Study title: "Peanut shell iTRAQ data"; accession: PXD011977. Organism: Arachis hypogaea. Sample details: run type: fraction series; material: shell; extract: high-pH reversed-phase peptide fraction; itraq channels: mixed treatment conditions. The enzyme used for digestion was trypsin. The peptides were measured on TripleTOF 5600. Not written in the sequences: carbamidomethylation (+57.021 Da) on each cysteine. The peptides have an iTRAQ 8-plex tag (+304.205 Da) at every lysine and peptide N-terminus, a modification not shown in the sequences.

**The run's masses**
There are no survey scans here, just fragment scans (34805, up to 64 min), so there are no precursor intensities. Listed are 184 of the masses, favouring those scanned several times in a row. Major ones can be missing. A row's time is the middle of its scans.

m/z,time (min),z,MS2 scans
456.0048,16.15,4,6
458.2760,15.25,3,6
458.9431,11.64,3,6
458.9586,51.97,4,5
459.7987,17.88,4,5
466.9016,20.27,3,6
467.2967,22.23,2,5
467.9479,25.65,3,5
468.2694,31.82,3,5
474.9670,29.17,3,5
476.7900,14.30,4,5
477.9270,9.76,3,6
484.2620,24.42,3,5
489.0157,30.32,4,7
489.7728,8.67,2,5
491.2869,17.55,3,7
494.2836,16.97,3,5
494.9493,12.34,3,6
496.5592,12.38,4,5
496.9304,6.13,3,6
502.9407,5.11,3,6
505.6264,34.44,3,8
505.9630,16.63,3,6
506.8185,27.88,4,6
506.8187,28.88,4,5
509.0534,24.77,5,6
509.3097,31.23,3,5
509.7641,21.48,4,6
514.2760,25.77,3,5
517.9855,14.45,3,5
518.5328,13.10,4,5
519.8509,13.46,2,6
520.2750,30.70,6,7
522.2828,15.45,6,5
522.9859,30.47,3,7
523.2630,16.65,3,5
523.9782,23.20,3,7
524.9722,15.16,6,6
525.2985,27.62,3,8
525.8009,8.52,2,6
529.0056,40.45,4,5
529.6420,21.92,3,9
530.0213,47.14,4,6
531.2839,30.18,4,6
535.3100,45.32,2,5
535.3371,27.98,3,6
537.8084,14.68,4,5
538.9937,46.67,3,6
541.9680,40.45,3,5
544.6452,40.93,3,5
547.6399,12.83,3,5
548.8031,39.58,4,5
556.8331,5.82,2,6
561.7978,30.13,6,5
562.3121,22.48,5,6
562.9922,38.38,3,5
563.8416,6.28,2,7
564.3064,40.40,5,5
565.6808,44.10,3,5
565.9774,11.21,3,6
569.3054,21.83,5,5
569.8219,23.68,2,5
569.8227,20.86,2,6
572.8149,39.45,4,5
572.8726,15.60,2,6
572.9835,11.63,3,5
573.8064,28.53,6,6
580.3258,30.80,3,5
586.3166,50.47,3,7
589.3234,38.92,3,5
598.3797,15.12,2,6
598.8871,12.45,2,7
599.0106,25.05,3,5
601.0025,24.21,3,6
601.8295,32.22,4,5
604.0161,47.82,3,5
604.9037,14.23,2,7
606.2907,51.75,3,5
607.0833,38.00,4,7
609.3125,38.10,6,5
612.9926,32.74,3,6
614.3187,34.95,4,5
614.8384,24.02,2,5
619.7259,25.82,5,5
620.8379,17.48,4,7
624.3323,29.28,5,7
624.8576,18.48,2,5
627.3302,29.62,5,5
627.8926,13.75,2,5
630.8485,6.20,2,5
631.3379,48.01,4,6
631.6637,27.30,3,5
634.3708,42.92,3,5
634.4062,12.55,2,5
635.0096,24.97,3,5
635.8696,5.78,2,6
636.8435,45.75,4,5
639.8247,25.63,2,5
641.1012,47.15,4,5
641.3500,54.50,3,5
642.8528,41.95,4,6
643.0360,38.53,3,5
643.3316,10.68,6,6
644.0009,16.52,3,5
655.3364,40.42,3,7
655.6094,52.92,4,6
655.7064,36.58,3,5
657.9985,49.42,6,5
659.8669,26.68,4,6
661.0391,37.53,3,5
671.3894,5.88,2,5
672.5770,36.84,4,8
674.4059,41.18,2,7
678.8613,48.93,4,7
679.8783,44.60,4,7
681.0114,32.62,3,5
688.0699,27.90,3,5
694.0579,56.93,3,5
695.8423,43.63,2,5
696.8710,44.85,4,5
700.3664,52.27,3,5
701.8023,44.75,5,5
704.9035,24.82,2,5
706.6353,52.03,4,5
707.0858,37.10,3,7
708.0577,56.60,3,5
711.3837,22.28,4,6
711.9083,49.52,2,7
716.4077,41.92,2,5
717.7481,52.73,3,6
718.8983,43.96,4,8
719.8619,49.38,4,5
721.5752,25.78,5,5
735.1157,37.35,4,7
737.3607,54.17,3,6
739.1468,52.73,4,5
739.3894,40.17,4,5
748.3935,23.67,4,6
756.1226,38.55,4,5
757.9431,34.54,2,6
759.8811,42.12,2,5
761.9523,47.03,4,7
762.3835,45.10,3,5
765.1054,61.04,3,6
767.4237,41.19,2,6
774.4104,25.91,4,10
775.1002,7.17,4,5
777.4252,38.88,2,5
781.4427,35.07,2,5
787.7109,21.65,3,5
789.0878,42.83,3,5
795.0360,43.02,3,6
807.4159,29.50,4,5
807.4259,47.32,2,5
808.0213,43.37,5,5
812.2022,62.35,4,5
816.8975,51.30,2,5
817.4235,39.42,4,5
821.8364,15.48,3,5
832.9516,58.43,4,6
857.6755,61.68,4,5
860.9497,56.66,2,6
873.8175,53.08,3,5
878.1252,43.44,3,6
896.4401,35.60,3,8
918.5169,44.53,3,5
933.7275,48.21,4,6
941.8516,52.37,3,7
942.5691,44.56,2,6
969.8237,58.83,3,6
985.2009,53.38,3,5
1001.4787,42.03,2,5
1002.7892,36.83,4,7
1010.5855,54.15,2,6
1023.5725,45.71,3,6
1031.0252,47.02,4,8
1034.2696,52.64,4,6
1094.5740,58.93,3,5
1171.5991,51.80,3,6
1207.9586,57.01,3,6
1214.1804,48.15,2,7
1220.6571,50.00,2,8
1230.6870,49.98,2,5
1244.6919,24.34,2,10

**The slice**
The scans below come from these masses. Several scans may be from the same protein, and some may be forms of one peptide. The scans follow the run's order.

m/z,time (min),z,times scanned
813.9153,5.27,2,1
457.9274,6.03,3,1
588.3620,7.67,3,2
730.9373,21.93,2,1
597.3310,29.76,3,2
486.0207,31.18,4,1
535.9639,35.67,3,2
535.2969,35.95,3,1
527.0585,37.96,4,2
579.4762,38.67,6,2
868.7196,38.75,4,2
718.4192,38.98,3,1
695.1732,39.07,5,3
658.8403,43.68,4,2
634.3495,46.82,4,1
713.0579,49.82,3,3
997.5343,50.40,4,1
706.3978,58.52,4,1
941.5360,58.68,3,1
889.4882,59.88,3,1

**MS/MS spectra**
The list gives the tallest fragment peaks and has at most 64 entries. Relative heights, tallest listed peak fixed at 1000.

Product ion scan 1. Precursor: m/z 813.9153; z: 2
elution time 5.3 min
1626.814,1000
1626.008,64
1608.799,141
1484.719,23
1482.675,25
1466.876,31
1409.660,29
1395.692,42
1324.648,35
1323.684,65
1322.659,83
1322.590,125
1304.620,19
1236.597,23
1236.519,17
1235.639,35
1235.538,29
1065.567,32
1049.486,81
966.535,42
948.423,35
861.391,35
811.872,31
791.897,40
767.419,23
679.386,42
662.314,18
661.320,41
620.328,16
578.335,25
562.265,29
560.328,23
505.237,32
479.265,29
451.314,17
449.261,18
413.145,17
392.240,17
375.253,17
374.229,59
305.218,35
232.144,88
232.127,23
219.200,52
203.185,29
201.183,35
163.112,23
Sequence: SSVTSAEVSQDGR [0.99]
Source protein: Serine-threonine kinase receptor-associated protein (Ahy_A01g000403, A0A444WXJ6)
Peak labels:
| m/z | ion |
|---|---|
| 232.144 | y2 |
| 562.265 | y5 |
| 661.320 | y6 |
| 861.391 | y8 |
| 948.423 | y9 |
| 1049.486 | y10 |
| 392.240 | b1 |
| 479.265 | b2 |
| 578.335 | b3 |
| 679.386 | b4 |
| 1065.567 | b8 |
| 1395.692 | b11 |
| 560.328 | b3-H2O |
| 1626.814 | parent |

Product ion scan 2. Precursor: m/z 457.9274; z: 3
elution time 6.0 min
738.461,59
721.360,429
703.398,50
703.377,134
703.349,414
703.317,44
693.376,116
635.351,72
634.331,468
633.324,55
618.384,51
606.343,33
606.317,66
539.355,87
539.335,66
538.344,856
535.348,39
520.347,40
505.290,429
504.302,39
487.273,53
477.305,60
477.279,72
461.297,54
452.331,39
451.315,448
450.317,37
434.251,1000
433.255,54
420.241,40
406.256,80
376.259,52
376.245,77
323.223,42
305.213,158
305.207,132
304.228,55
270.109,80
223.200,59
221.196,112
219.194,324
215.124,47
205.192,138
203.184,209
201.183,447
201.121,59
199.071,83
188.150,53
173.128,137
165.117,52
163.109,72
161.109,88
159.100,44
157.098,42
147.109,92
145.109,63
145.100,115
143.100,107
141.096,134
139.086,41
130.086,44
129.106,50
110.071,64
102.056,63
Sequence: EAESISK [0.99]
Source protein: Endoplasmin homolog (Ahy_A07g034704, A0A445CCH7)
Peak labels:
| m/z | ion |
|---|---|
| 451.315 | y1 |
| 538.344 | y2 |
| 738.461 | y4 |
| 434.251 | b1 |
| 505.290 | b2 |
| 634.331 | b3 |
| 721.360 | b4 |
| 487.273 | b2-H2O |
| 703.349 | b4-H2O |
| 406.256 | a1 |
| 606.343 | a3 |
| 173.128 | int SI-CO |
| 201.121 | int SI |
| 305.213 | tag ion |

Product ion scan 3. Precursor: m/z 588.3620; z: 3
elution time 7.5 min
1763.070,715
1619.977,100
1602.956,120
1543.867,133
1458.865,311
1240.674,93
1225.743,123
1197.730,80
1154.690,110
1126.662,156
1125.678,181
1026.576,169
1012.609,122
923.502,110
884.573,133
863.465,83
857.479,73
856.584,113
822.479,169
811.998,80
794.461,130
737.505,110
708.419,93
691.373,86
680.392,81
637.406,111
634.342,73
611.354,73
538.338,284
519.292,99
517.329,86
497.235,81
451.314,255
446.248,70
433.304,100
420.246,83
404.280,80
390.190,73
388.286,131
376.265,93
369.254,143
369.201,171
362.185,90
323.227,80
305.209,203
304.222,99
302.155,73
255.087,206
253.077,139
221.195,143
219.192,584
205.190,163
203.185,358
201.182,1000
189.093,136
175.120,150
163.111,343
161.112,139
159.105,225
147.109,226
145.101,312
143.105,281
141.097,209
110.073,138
Sequence: KFQNVSK [0.90]
Source protein: Endoplasmin homolog (Ahy_A07g034704, A0A445CCH7)
Peak labels:
| m/z | ion |
|---|---|
| 451.314 | y1 |
| 538.338 | y2 |
| 637.406 | y3 |
| 1026.576 | y6 |
| 737.505 | b1 |
| 369.254 | b1 2+ |
| 884.573 | b2 |
| 1012.609 | b3 |
| 1126.662 | b4 |
| 1225.743 | b5 |
| 433.304 | y1-H2O |
| 856.584 | a2 |
| 1763.070 | parent |
| 305.209 | tag ion |

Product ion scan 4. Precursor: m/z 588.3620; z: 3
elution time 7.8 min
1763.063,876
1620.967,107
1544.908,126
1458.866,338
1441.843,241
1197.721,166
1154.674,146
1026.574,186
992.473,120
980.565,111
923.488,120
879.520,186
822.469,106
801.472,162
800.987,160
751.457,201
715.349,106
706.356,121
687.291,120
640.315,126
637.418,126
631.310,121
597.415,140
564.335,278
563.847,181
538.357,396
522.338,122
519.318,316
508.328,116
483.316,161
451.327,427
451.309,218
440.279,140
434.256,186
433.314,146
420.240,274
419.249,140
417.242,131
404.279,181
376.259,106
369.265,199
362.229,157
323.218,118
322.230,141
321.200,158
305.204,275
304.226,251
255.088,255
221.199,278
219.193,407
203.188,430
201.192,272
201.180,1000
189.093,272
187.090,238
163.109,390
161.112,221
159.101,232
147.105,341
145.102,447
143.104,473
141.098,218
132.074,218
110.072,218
Sequence: KFQNVSK [0.90]
Source protein: Endoplasmin homolog (Ahy_A07g034704, A0A445CCH7)
Peak labels:
| m/z | ion |
|---|---|
| 451.327 | y1 |
| 538.357 | y2 |
| 637.418 | y3 |
| 751.457 | y4 |
| 879.520 | y5 |
| 1026.574 | y6 |
| 369.265 | b1 2+ |
| 563.847 | b4 2+ |

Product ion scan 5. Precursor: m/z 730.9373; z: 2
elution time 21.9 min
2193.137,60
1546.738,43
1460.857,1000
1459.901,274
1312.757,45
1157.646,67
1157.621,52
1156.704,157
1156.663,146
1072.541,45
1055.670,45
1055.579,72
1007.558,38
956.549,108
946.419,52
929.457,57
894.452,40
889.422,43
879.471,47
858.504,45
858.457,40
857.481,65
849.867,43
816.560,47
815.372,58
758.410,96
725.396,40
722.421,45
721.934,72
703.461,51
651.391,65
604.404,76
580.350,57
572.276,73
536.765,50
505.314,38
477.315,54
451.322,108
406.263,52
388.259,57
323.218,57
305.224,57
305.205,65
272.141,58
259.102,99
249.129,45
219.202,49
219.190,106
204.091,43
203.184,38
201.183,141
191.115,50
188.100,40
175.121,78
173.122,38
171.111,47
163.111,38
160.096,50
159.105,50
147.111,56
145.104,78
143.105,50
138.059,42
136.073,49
Sequence: TVVVLVQENR [0.90]
Source protein: Non-specific phospholipase (Ahy_A09g045892, A0A445BND3)
Peak labels:
| m/z | ion |
|---|---|
| 175.121 | y1 |
| 758.410 | y6 |
| 857.481 | y7 |
| 956.549 | y8 |
| 406.263 | b1 |
| 604.404 | b3 |
| 703.461 | b4 |
| 816.560 | b5 |
| 721.934 | parent-H2O 2+ |
| 722.421 | parent-NH3 2+ |

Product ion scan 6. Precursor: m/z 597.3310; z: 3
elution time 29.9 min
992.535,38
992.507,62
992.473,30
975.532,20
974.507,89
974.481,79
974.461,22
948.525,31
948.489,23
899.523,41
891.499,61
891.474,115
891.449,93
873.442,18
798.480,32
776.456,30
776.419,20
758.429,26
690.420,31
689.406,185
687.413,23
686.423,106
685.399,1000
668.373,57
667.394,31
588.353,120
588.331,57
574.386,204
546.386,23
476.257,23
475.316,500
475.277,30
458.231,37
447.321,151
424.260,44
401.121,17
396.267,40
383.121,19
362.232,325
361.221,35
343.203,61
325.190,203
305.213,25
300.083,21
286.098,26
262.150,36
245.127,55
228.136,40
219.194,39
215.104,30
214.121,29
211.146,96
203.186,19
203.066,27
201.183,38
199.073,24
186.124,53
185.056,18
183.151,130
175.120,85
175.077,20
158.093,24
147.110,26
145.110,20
Sequence: GLVDSDTLPLNVSR [0.99]
Source protein: Endoplasmin homolog (Ahy_A07g034704, A0A445CCH7)
Peak labels:
| m/z | ion |
|---|---|
| 175.120 | y1 |
| 262.150 | y2 |
| 361.221 | y3 |
| 588.353 | y5 |
| 685.399 | y6 |
| 343.203 | y6 2+ |
| 798.480 | y7 |
| 899.523 | y8 |
| 362.232 | b1 |
| 475.316 | b2 |
| 574.386 | b3 |
| 689.406 | b4 |
| 776.456 | b5 |
| 891.474 | b6 |
| 992.507 | b7 |
| 158.093 | y1-NH3 |
| 245.127 | y2-NH3 |
| 458.231 | y4-NH3 |
| 667.394 | y6-H2O |
| 668.373 | y6-NH3 |
| 758.429 | b5-H2O |
| 974.507 | b7-H2O |
| 447.321 | a2 |
| 546.386 | a3 |
| 183.151 | int LP-CO |
| 185.056 | int DS-H2O |
| 203.066 | int DS |
| 211.146 | int LP |
| 215.104 | int VD |
| 228.136 | int LN |
| 305.213 | tag ion |

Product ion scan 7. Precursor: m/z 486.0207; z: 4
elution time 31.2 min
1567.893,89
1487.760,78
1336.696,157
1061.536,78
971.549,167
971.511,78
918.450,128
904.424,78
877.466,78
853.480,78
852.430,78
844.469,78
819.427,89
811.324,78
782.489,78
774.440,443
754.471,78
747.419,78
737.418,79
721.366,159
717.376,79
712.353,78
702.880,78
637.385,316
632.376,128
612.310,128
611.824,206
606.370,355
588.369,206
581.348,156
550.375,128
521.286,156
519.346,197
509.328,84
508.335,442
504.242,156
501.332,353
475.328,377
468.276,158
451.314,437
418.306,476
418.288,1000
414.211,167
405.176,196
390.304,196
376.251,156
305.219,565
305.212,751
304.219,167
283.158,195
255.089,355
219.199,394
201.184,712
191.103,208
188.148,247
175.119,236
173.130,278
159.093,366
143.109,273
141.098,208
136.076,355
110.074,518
Sequence: LTSLGDLYHEGK [0.99]
Source protein: PSP proline-rich domain-containing protein (Ahy_B10g101019, A0A444WYE0)
Peak labels:
| m/z | ion |
|---|---|
| 451.314 | y1 |
| 508.335 | y2 |
| 637.385 | y3 |
| 774.440 | y4 |
| 611.824 | y8 2+ |
| 418.288 | b1 |
| 519.346 | b2 |
| 606.370 | b3 |
| 717.376 | b10 2+ |
| 702.880 | y10-H2O 2+ |
| 501.332 | b2-H2O |
| 588.369 | b3-H2O |
| 390.304 | a1 |
| 414.211 | int LYH |
| 110.074 | imm H |
| 136.076 | imm Y |
| 305.212 | tag ion |

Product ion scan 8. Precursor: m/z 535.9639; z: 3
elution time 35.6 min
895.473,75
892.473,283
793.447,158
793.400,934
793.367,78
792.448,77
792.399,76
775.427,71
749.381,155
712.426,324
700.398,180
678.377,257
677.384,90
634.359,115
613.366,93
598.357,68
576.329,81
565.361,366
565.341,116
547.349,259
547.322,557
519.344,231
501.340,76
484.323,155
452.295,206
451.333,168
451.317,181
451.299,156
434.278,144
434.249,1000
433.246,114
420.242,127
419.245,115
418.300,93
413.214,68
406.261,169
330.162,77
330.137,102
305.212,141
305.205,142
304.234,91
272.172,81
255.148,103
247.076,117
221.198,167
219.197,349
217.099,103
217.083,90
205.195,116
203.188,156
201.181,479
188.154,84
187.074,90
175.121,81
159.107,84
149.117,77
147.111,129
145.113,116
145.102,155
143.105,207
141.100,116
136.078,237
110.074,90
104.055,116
Sequence: EIMDVFNK isolated at M+2 [0.99]
Source protein: Protein TIC 40, chloroplastic (Ahy_B01g051547, A0A445AM53)
Peak labels:
| m/z | ion |
|---|---|
| 451.317 | y1 |
| 565.361 | y2 |
| 712.426 | y3 |
| 434.249 | b1 |
| 678.377 | b3 |
| 793.400 | b4 |
| 892.473 | b5 |
| 547.349 | y2-H2O |
| 406.261 | a1 |
| 519.344 | a2 |
| 104.055 | imm M |
| 305.212 | tag ion |

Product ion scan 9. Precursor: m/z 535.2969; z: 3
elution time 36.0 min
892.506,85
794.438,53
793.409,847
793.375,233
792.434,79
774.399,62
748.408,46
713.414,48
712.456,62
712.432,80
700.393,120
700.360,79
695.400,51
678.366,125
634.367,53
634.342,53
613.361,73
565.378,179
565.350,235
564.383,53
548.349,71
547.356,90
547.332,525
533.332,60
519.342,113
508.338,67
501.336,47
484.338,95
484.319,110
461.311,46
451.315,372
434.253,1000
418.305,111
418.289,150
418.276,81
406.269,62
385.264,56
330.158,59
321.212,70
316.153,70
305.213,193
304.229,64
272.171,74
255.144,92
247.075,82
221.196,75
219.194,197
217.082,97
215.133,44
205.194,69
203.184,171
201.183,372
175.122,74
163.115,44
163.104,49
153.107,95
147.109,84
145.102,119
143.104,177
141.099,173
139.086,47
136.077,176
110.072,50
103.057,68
Sequence: EIMDVFNK [0.99]
Source protein: Protein TIC 40, chloroplastic (Ahy_B01g051547, A0A445AM53)
Peak labels:
| m/z | ion |
|---|---|
| 451.315 | y1 |
| 565.350 | y2 |
| 712.432 | y3 |
| 434.253 | b1 |
| 547.332 | b2 |
| 678.366 | b3 |
| 793.409 | b4 |
| 695.400 | y3-NH3 |
| 519.342 | a2 |
| 305.213 | tag ion |

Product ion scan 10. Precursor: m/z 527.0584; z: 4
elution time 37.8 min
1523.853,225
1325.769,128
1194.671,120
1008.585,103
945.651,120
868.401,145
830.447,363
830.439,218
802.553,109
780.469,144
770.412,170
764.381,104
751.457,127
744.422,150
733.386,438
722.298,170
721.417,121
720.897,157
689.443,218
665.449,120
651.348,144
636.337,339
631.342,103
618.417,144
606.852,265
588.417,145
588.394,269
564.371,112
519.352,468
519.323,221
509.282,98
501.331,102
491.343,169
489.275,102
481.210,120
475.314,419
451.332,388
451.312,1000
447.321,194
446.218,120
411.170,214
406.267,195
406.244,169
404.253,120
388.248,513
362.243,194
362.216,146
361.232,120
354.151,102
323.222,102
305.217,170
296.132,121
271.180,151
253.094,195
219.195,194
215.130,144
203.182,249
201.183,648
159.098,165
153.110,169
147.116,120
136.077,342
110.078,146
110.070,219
Sequence: TLVAIGTHDLDTLK [0.99]
Source protein: phenylalanine--tRNA ligase (Ahy_A01g000278, A0A445EJS6)
Peak labels:
| m/z | ion |
|---|---|
| 451.312 | y1 |
| 665.449 | y3 |
| 780.469 | y4 |
| 1008.585 | y6 |
| 744.422 | y11 2+ |
| 406.267 | b1 |
| 519.352 | b2 |
| 618.417 | b3 |
| 689.443 | b4 |
| 606.852 | b9 2+ |
| 1325.769 | b10 |
| 720.897 | b11 2+ |
| 501.331 | b2-H2O |
| 1194.671 | b9-H2O |
| 1523.853 | b12-H2O |
| 491.343 | a2 |
| 296.132 | int GTH |
| 110.070 | imm H |

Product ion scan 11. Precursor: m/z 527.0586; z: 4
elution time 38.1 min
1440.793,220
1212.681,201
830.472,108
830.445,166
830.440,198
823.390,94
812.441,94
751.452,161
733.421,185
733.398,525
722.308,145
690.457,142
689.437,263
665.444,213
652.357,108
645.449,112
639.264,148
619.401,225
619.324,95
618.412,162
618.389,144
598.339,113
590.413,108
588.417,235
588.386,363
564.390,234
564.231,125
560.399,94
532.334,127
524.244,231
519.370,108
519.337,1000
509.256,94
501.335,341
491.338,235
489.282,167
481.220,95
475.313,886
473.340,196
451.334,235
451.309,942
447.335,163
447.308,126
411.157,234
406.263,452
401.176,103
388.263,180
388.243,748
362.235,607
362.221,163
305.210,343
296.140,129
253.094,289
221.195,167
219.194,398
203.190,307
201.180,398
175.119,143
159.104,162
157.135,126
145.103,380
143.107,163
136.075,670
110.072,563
The same precursor as scan 10 and at about the same time. The peaks in common include that scan's b1, b3, b4, y1 and y3.
Sequence: TLVAIGTHDLDTLK [0.99]
Source protein: phenylalanine--tRNA ligase (Ahy_A01g000278, A0A445EJS6)
Peak labels:
| m/z | ion |
|---|---|
| 451.309 | y1 |
| 564.390 | y2 |
| 665.444 | y3 |
| 652.357 | y9 2+ |
| 406.263 | b1 |
| 519.337 | b2 |
| 618.412 | b3 |
| 689.437 | b4 |
| 1212.681 | b9 |
| 1440.793 | b11 |
| 501.335 | b2-H2O |
| 491.338 | a2 |
| 590.413 | a3 |
| 411.157 | int GTHD |
| 110.072 | imm H |
| 305.210 | tag ion |

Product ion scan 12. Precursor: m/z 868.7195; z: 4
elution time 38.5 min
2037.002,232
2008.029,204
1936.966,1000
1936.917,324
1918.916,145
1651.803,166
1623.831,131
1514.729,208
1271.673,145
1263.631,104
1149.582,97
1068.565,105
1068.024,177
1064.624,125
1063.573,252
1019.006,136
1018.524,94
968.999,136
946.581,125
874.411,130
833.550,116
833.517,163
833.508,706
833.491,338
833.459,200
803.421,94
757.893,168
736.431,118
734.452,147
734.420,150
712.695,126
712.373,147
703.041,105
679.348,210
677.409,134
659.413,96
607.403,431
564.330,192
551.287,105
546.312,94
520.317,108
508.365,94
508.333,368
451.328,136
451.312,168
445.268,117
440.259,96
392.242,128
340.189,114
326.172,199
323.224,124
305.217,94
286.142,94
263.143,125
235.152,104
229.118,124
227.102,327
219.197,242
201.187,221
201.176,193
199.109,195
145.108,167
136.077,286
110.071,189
Sequence: SATIGITDHAQDHLGDVVYVELPEVGK [0.99]
Source protein: Glycine cleavage system H protein (Ahy_A04g020187, A0A445DHE6)
Peak labels:
| m/z | ion |
|---|---|
| 451.312 | y1 |
| 508.333 | y2 |
| 607.403 | y3 |
| 833.508 | y5 |
| 946.581 | y6 |
| 392.242 | b1 |
| 564.330 | b3 |
| 677.409 | b4 |
| 734.420 | b5 |
| 1063.573 | b8 |
| 1271.673 | b10 |
| 757.893 | b12 2+ |
| 1651.803 | b13 |
| 551.287 | b13 3+ |
| 1936.966 | b16 |
| 968.999 | b16 2+ |
| 1018.524 | b17 2+ |
| 679.348 | b17 3+ |
| 712.373 | b18 3+ |
| 1149.582 | b19 2+ |
| 1263.631 | b21 2+ |
| 445.268 | b2-H2O |
| 546.312 | b3-H2O |
| 659.413 | b4-H2O |
| 1918.916 | b16-H2O |
| 1623.831 | a13 |
| 227.102 | int PE |
| 229.118 | int VE |
| 326.172 | int PEV |
| 110.071 | imm H |
| 136.077 | imm Y |

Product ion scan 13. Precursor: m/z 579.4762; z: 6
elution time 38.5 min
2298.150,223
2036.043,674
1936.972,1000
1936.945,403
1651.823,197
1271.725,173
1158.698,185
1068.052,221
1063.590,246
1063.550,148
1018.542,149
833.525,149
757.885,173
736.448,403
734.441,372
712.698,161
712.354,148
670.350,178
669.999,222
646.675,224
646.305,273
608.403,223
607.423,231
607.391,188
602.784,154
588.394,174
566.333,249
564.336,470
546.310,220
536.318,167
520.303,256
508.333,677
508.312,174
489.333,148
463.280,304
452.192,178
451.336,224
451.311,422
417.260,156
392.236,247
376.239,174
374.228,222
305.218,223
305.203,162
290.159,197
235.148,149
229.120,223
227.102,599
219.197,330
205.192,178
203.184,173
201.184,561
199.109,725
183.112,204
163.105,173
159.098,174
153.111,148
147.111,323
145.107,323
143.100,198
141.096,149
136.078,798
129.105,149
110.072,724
The same neutral mass as scan 12, at another charge and at about the same time. Recurring here: that scan's b3, b8, b12 2+, b13, b16, y1 and y2.
Sequence: SATIGITDHAQDHLGDVVYVELPEVGK [0.99]
Source protein: Glycine cleavage system H protein (Ahy_A04g020187, A0A445DHE6)
Peak labels:
| m/z | ion |
|---|---|
| 451.311 | y1 |
| 508.333 | y2 |
| 736.448 | y4 |
| 417.260 | y5 2+ |
| 463.280 | b2 |
| 564.336 | b3 |
| 734.441 | b5 |
| 1063.590 | b8 |
| 757.885 | b12 2+ |
| 1651.823 | b13 |
| 1936.972 | b16 |
| 2036.043 | b17 |
| 1068.052 | b18 2+ |
| 2298.150 | b19 |
| 546.310 | b3-H2O |
| 199.109 | int PE-CO |
| 227.102 | int PE |
| 229.120 | int VE |
| 110.072 | imm H |
| 136.078 | imm Y |

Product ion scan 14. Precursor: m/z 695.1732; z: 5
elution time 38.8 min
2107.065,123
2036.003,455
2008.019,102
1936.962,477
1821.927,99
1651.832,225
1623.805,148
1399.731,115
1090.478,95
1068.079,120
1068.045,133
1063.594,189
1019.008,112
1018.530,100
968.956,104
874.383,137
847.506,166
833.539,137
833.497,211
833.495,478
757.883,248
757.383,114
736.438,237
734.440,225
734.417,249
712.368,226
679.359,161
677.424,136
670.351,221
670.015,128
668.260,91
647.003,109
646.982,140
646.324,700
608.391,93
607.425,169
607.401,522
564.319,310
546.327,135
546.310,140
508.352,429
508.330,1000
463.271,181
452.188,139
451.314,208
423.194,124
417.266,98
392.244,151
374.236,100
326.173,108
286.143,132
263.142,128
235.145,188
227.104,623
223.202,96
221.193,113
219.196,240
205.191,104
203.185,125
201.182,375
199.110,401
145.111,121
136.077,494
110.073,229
Same neutral mass as scan 13, in a different charge state and at about the same time. Shared peaks include that scan's b12 2+, b13, b16, b17, b18 2+, y1, y2 and y4.
Sequence: SATIGITDHAQDHLGDVVYVELPEVGK [0.99]
Source protein: Glycine cleavage system H protein (Ahy_A04g020187, A0A445DHE6)
Peak labels:
| m/z | ion |
|---|---|
| 451.314 | y1 |
| 508.330 | y2 |
| 607.401 | y3 |
| 736.438 | y4 |
| 833.497 | y5 |
| 392.244 | b1 |
| 463.271 | b2 |
| 564.319 | b3 |
| 677.424 | b4 |
| 734.440 | b5 |
| 847.506 | b6 |
| 1063.594 | b8 |
| 1399.731 | b11 |
| 757.883 | b12 2+ |
| 1651.832 | b13 |
| 1821.927 | b15 |
| 1936.962 | b16 |
| 646.324 | b16 3+ |
| 2036.003 | b17 |
| 1018.530 | b17 2+ |
| 679.359 | b17 3+ |
| 1068.045 | b18 2+ |
| 712.368 | b18 3+ |
| 546.327 | b3-H2O |
| 2008.019 | a17 |
| 423.194 | int DHLG |
| 452.188 | int DHAQ |
| 110.073 | imm H |
| 136.077 | imm Y |

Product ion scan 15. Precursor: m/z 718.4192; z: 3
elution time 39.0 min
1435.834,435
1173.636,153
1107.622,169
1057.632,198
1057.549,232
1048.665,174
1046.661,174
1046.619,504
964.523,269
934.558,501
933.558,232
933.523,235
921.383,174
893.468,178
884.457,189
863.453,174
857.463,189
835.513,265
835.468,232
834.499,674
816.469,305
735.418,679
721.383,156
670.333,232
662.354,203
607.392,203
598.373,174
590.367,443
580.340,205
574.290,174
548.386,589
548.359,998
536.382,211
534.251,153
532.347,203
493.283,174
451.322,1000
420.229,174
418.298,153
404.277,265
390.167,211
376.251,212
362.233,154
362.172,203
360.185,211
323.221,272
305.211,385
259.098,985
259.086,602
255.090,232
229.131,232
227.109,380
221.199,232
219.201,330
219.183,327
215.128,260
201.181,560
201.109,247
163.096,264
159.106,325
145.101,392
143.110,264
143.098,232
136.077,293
Sequence: STLEVVLPEYAVPK [0.90]
Source protein: K Homology domain-containing protein (Ahy_A08g037993, A0A445BSJ2)
Peak labels:
| m/z | ion |
|---|---|
| 451.322 | y1 |
| 1107.622 | y7 |
| 493.283 | b2 |
| 735.418 | b4 |
| 834.499 | b5 |
| 933.558 | b6 |
| 816.469 | b5-H2O |
| 136.077 | imm Y |
| 305.211 | tag ion |

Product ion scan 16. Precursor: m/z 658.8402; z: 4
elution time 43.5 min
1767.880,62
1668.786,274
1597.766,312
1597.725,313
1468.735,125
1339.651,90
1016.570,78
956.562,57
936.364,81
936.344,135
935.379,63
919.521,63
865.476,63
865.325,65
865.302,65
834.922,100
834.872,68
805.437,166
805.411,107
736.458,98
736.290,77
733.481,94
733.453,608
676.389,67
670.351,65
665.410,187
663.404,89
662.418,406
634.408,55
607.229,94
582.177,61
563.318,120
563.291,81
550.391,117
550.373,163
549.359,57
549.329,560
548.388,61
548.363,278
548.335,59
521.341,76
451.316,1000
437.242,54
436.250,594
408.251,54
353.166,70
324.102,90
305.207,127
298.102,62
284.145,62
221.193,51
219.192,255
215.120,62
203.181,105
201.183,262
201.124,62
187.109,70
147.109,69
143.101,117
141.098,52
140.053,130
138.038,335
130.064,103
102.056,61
Sequence: EELRSLGAQMAYNTTDPK [0.60]
Source protein: General transcription factor 3C polypeptide (Ahy_A03g016493, A0A445E3M5), if the peptide is right
Peak labels:
| m/z | ion |
|---|---|
| 451.316 | y1 |
| 548.363 | y2 |
| 663.404 | y3 |
| 865.476 | y5 |
| 563.291 | b2 |
| 676.389 | b3 |
| 919.521 | b5 |
| 1767.880 | b13 |

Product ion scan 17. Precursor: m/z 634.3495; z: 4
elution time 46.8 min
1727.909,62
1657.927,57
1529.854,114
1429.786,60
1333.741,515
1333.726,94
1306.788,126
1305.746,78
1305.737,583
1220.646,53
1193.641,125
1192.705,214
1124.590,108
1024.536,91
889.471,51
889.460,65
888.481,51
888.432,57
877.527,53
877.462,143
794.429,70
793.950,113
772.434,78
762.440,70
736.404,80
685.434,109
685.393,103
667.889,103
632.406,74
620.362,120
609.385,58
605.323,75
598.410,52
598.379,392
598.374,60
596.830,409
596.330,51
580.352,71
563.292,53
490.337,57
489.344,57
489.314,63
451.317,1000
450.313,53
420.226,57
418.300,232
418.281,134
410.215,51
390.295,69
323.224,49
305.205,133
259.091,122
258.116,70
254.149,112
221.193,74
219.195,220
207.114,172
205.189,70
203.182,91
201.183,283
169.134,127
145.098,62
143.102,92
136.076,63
Sequence: no confident match

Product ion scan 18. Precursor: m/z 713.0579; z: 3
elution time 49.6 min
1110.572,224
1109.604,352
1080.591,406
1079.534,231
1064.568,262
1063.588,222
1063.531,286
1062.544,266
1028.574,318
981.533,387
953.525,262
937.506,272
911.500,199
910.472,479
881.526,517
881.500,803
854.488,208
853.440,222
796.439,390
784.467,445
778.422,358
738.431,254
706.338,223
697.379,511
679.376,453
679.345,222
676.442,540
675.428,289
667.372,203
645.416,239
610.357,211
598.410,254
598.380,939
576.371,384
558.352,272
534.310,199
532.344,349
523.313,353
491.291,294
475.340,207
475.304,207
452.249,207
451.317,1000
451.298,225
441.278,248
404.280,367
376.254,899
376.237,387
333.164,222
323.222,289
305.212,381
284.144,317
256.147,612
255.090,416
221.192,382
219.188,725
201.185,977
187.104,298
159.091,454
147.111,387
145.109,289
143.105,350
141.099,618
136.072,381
Sequence: AFSSVGGAQFPWFK [0.99]
Source protein: Transmembrane protein (Ahy_B07g087629, A0A444YCL1)
Peak labels:
| m/z | ion |
|---|---|
| 451.317 | y1 |
| 598.380 | y2 |
| 784.467 | y3 |
| 881.526 | y4 |
| 1028.574 | y5 |
| 376.254 | b1 |
| 523.313 | b2 |
| 610.357 | b3 |
| 697.379 | b4 |
| 796.439 | b5 |
| 981.533 | b8 |
| 1109.604 | b9 |
| 679.376 | b4-H2O |
| 159.091 | imm W |
| 305.212 | tag ion |

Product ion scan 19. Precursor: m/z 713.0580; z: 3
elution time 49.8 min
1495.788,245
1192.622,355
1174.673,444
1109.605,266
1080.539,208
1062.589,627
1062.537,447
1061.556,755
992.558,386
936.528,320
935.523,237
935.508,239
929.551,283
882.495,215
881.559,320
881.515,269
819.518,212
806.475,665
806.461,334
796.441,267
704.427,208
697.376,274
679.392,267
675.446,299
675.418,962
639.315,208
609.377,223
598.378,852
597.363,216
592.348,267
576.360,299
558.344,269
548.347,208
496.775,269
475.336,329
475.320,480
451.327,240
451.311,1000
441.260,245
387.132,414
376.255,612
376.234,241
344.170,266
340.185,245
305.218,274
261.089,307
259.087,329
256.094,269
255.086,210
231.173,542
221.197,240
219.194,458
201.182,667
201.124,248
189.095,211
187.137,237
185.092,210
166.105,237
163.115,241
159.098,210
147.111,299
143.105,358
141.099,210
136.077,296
The same precursor as scan 18 and at about the same time. The peaks in common include that scan's b1, b4, b5, b9, y1, y2 and y4.
Sequence: AFSSVGGAQFPWFK [0.99]
Source protein: Transmembrane protein (Ahy_B07g087629, A0A444YCL1)
Peak labels:
| m/z | ion |
|---|---|
| 451.311 | y1 |
| 598.378 | y2 |
| 881.515 | y4 |
| 441.260 | y4 2+ |
| 376.255 | b1 |
| 697.376 | b4 |
| 796.441 | b5 |
| 1109.605 | b9 |
| 592.348 | b3-H2O |

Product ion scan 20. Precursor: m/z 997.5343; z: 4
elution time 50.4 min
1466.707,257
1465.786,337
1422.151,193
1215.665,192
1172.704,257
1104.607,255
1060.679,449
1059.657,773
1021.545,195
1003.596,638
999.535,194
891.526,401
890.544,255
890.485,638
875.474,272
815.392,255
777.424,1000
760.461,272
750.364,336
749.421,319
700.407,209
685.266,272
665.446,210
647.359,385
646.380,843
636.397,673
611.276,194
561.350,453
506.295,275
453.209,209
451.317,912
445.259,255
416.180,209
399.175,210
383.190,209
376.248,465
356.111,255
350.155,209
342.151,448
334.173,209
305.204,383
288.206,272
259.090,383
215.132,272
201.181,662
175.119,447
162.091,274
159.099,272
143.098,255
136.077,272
Sequence: AGGVGMILTNNEEYGEELVADPHLLPAAALGQK isolated at M+1 [0.65]; alternatively AGGVGMILTN[+0.9840]NEEYGEELVADPHLLPAAALGQK [0.10]; alternatively AGGVGMILTNN[+0.9840]EEYGEELVADPHLLPAAALGQK [0.10]
The extra dalton could be deamidation or an isotope peak.
Source protein: Subtilisin-like protease SBT1.7 (Ahy_B06g085930, A0A444YW37)
Peak labels (first sequence):
| m/z | ion |
|---|---|
| 451.317 | y1 |
| 636.397 | y3 |
| 1059.657 | y8 |
| 760.461 | y12 2+ |
| 376.248 | b1 |
| 646.380 | b5 |
| 777.424 | b6 |
| 1003.596 | b8 |
| 383.190 | int VADP |
| 136.077 | imm Y |

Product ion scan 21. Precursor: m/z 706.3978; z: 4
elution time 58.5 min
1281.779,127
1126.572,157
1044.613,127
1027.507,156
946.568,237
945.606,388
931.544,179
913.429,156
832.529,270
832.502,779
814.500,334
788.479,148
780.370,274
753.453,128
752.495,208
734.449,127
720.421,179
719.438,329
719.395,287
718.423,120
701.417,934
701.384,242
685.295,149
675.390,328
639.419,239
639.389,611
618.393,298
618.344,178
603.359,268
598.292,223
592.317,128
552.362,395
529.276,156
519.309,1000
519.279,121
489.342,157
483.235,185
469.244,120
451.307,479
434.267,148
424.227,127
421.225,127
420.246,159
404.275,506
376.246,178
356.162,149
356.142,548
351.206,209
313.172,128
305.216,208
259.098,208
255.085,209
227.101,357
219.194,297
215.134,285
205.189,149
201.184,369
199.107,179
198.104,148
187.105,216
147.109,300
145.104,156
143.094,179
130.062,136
Sequence: VDVTLLPEELESLDNVLSTK [0.90]
Source protein: PSP proline-rich domain-containing protein (Ahy_B10g101019, A0A444WYE0)
Peak labels:
| m/z | ion |
|---|---|
| 552.362 | y2 |
| 639.389 | y3 |
| 752.495 | y4 |
| 404.275 | b1 |
| 519.309 | b2 |
| 719.438 | b4 |
| 832.502 | b5 |
| 945.606 | b6 |
| 701.417 | b4-H2O |
| 814.500 | b5-H2O |
| 356.142 | int PEE |

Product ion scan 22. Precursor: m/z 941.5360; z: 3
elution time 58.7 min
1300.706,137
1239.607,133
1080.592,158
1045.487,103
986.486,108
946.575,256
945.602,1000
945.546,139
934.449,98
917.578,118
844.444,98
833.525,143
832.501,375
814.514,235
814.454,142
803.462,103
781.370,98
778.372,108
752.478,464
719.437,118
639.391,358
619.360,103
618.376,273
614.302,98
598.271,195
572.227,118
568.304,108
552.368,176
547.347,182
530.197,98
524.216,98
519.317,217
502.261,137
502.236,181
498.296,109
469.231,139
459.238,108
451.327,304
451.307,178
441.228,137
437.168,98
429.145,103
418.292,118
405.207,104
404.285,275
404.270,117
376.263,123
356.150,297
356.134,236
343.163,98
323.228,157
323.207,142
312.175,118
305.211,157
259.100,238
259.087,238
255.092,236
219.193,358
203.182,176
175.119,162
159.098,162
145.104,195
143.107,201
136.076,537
The same neutral mass as scan 21, at another charge and at about the same time. Shared peaks include that scan's b1, b2, b4, b5, b6, y2, y3 and y4.
Sequence: VDVTLLPEELESLDNVLSTK [0.99]
Source protein: PSP proline-rich domain-containing protein (Ahy_B10g101019, A0A444WYE0)
Peak labels:
| m/z | ion |
|---|---|
| 451.327 | y1 |
| 552.368 | y2 |
| 639.391 | y3 |
| 752.478 | y4 |
| 404.285 | b1 |
| 519.317 | b2 |
| 618.376 | b3 |
| 719.437 | b4 |
| 832.501 | b5 |
| 945.602 | b6 |
| 1300.706 | b9 |
| 833.525 | y5-H2O |
| 343.163 | int LDN |
| 469.231 | int LPEE |
| 598.271 | int PEELE |
| 305.211 | tag ion |

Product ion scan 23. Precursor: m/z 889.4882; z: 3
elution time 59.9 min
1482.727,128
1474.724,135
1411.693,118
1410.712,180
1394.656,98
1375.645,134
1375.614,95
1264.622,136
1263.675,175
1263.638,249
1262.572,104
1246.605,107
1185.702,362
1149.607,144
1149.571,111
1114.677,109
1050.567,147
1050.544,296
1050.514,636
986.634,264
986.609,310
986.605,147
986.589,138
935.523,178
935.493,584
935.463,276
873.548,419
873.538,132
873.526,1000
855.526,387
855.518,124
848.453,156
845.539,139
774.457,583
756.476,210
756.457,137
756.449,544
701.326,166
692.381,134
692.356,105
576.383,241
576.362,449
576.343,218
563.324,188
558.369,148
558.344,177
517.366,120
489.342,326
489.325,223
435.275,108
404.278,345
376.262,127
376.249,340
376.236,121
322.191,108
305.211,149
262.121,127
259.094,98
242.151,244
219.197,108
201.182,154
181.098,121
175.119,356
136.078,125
Sequence: ALSPTVLQAAFNVDSGVEQLFR [0.99]
Source protein: Cupin type-1 domain-containing protein (Ahy_B08g094160, A0A444Y8A4)
Peak labels:
| m/z | ion |
|---|---|
| 175.119 | y1 |
| 322.191 | y2 |
| 435.275 | y3 |
| 563.324 | y4 |
| 692.381 | y5 |
| 848.453 | y7 |
| 935.493 | y8 |
| 1050.514 | y9 |
| 1149.607 | y10 |
| 1263.638 | y11 |
| 1410.712 | y12 |
| 376.249 | b1 |
| 489.342 | b2 |
| 576.362 | b3 |
| 774.457 | b5 |
| 873.538 | b6 |
| 986.609 | b7 |
| 1114.677 | b8 |
| 1185.702 | b9 |
| 1246.605 | y11-NH3 |
| 756.457 | b5-H2O |
| 855.526 | b6-H2O |
| 845.539 | a6 |
| 242.151 | int LQ |
| 262.121 | int FN |
| 305.211 | tag ion |

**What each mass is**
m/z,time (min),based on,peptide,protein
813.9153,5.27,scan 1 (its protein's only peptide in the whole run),SSVTSAEVSQDGR,Serine-threonine kinase receptor-associated protein (A0A444WXJ6) (rests on one peptide)
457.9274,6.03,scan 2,EAESISK,Endoplasmin homolog (A0A445CCH7)
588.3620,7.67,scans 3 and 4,KFQNVSK,Endoplasmin homolog (A0A445CCH7)
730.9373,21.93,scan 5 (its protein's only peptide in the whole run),TVVVLVQENR,Non-specific phospholipase (A0A445BND3) (rests on one peptide)
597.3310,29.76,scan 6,GLVDSDTLPLNVSR,Endoplasmin homolog (A0A445CCH7)
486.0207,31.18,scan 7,LTSLGDLYHEGK,PSP proline-rich domain-containing protein (A0A444WYE0)
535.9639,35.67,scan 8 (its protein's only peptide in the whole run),EIMDVFNK isolated at M+2,"Protein TIC 40, chloroplastic (A0A445AM53) (rests on one peptide)"
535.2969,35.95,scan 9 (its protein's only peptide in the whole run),EIMDVFNK,"Protein TIC 40, chloroplastic (A0A445AM53) (rests on one peptide)"
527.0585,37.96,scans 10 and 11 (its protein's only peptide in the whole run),TLVAIGTHDLDTLK,phenylalanine--tRNA ligase (A0A445EJS6) (rests on one peptide)
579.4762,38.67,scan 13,SATIGITDHAQDHLGDVVYVELPEVGK,Glycine cleavage system H protein (A0A445DHE6)
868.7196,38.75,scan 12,SATIGITDHAQDHLGDVVYVELPEVGK,Glycine cleavage system H protein (A0A445DHE6)
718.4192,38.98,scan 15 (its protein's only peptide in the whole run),STLEVVLPEYAVPK,K Homology domain-containing protein (A0A445BSJ2) (rests on one peptide)
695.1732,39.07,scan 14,SATIGITDHAQDHLGDVVYVELPEVGK,Glycine cleavage system H protein (A0A445DHE6)
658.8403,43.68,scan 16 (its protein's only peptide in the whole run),EELRSLGAQMAYNTTDPK (uncertain),"General transcription factor 3C polypeptide (A0A445E3M5), if the peptide is right (rests on one peptide)"
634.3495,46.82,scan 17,unassigned,-
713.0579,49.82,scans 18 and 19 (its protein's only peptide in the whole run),AFSSVGGAQFPWFK,Transmembrane protein (A0A444YCL1) (rests on one peptide)
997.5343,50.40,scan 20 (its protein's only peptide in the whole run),AGGVGMILTNNEEYGEELVADPHLLPAAALGQK isolated at M+1 (uncertain),Subtilisin-like protease SBT1.7 (A0A444YW37) (rests on one peptide)
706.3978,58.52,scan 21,VDVTLLPEELESLDNVLSTK,PSP proline-rich domain-containing protein (A0A444WYE0)
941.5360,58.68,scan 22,VDVTLLPEELESLDNVLSTK,PSP proline-rich domain-containing protein (A0A444WYE0)
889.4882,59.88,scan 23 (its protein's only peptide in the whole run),ALSPTVLQAAFNVDSGVEQLFR,Cupin type-1 domain-containing protein (A0A444Y8A4) (rests on one peptide)

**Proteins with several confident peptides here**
- Scans 2, 3, 4 and 6: 3 peptides of Endoplasmin homolog (Ahy_A07g034704, A0A445CCH7). These scans cover residues 64-70, 441-454 and 615-621 of its 805 residues.
- Scans 7, 21 and 22: 2 peptides of PSP proline-rich domain-containing protein (Ahy_B10g101019, A0A444WYE0). These scans cover residues 253-264 and 484-503 of its 1058 residues.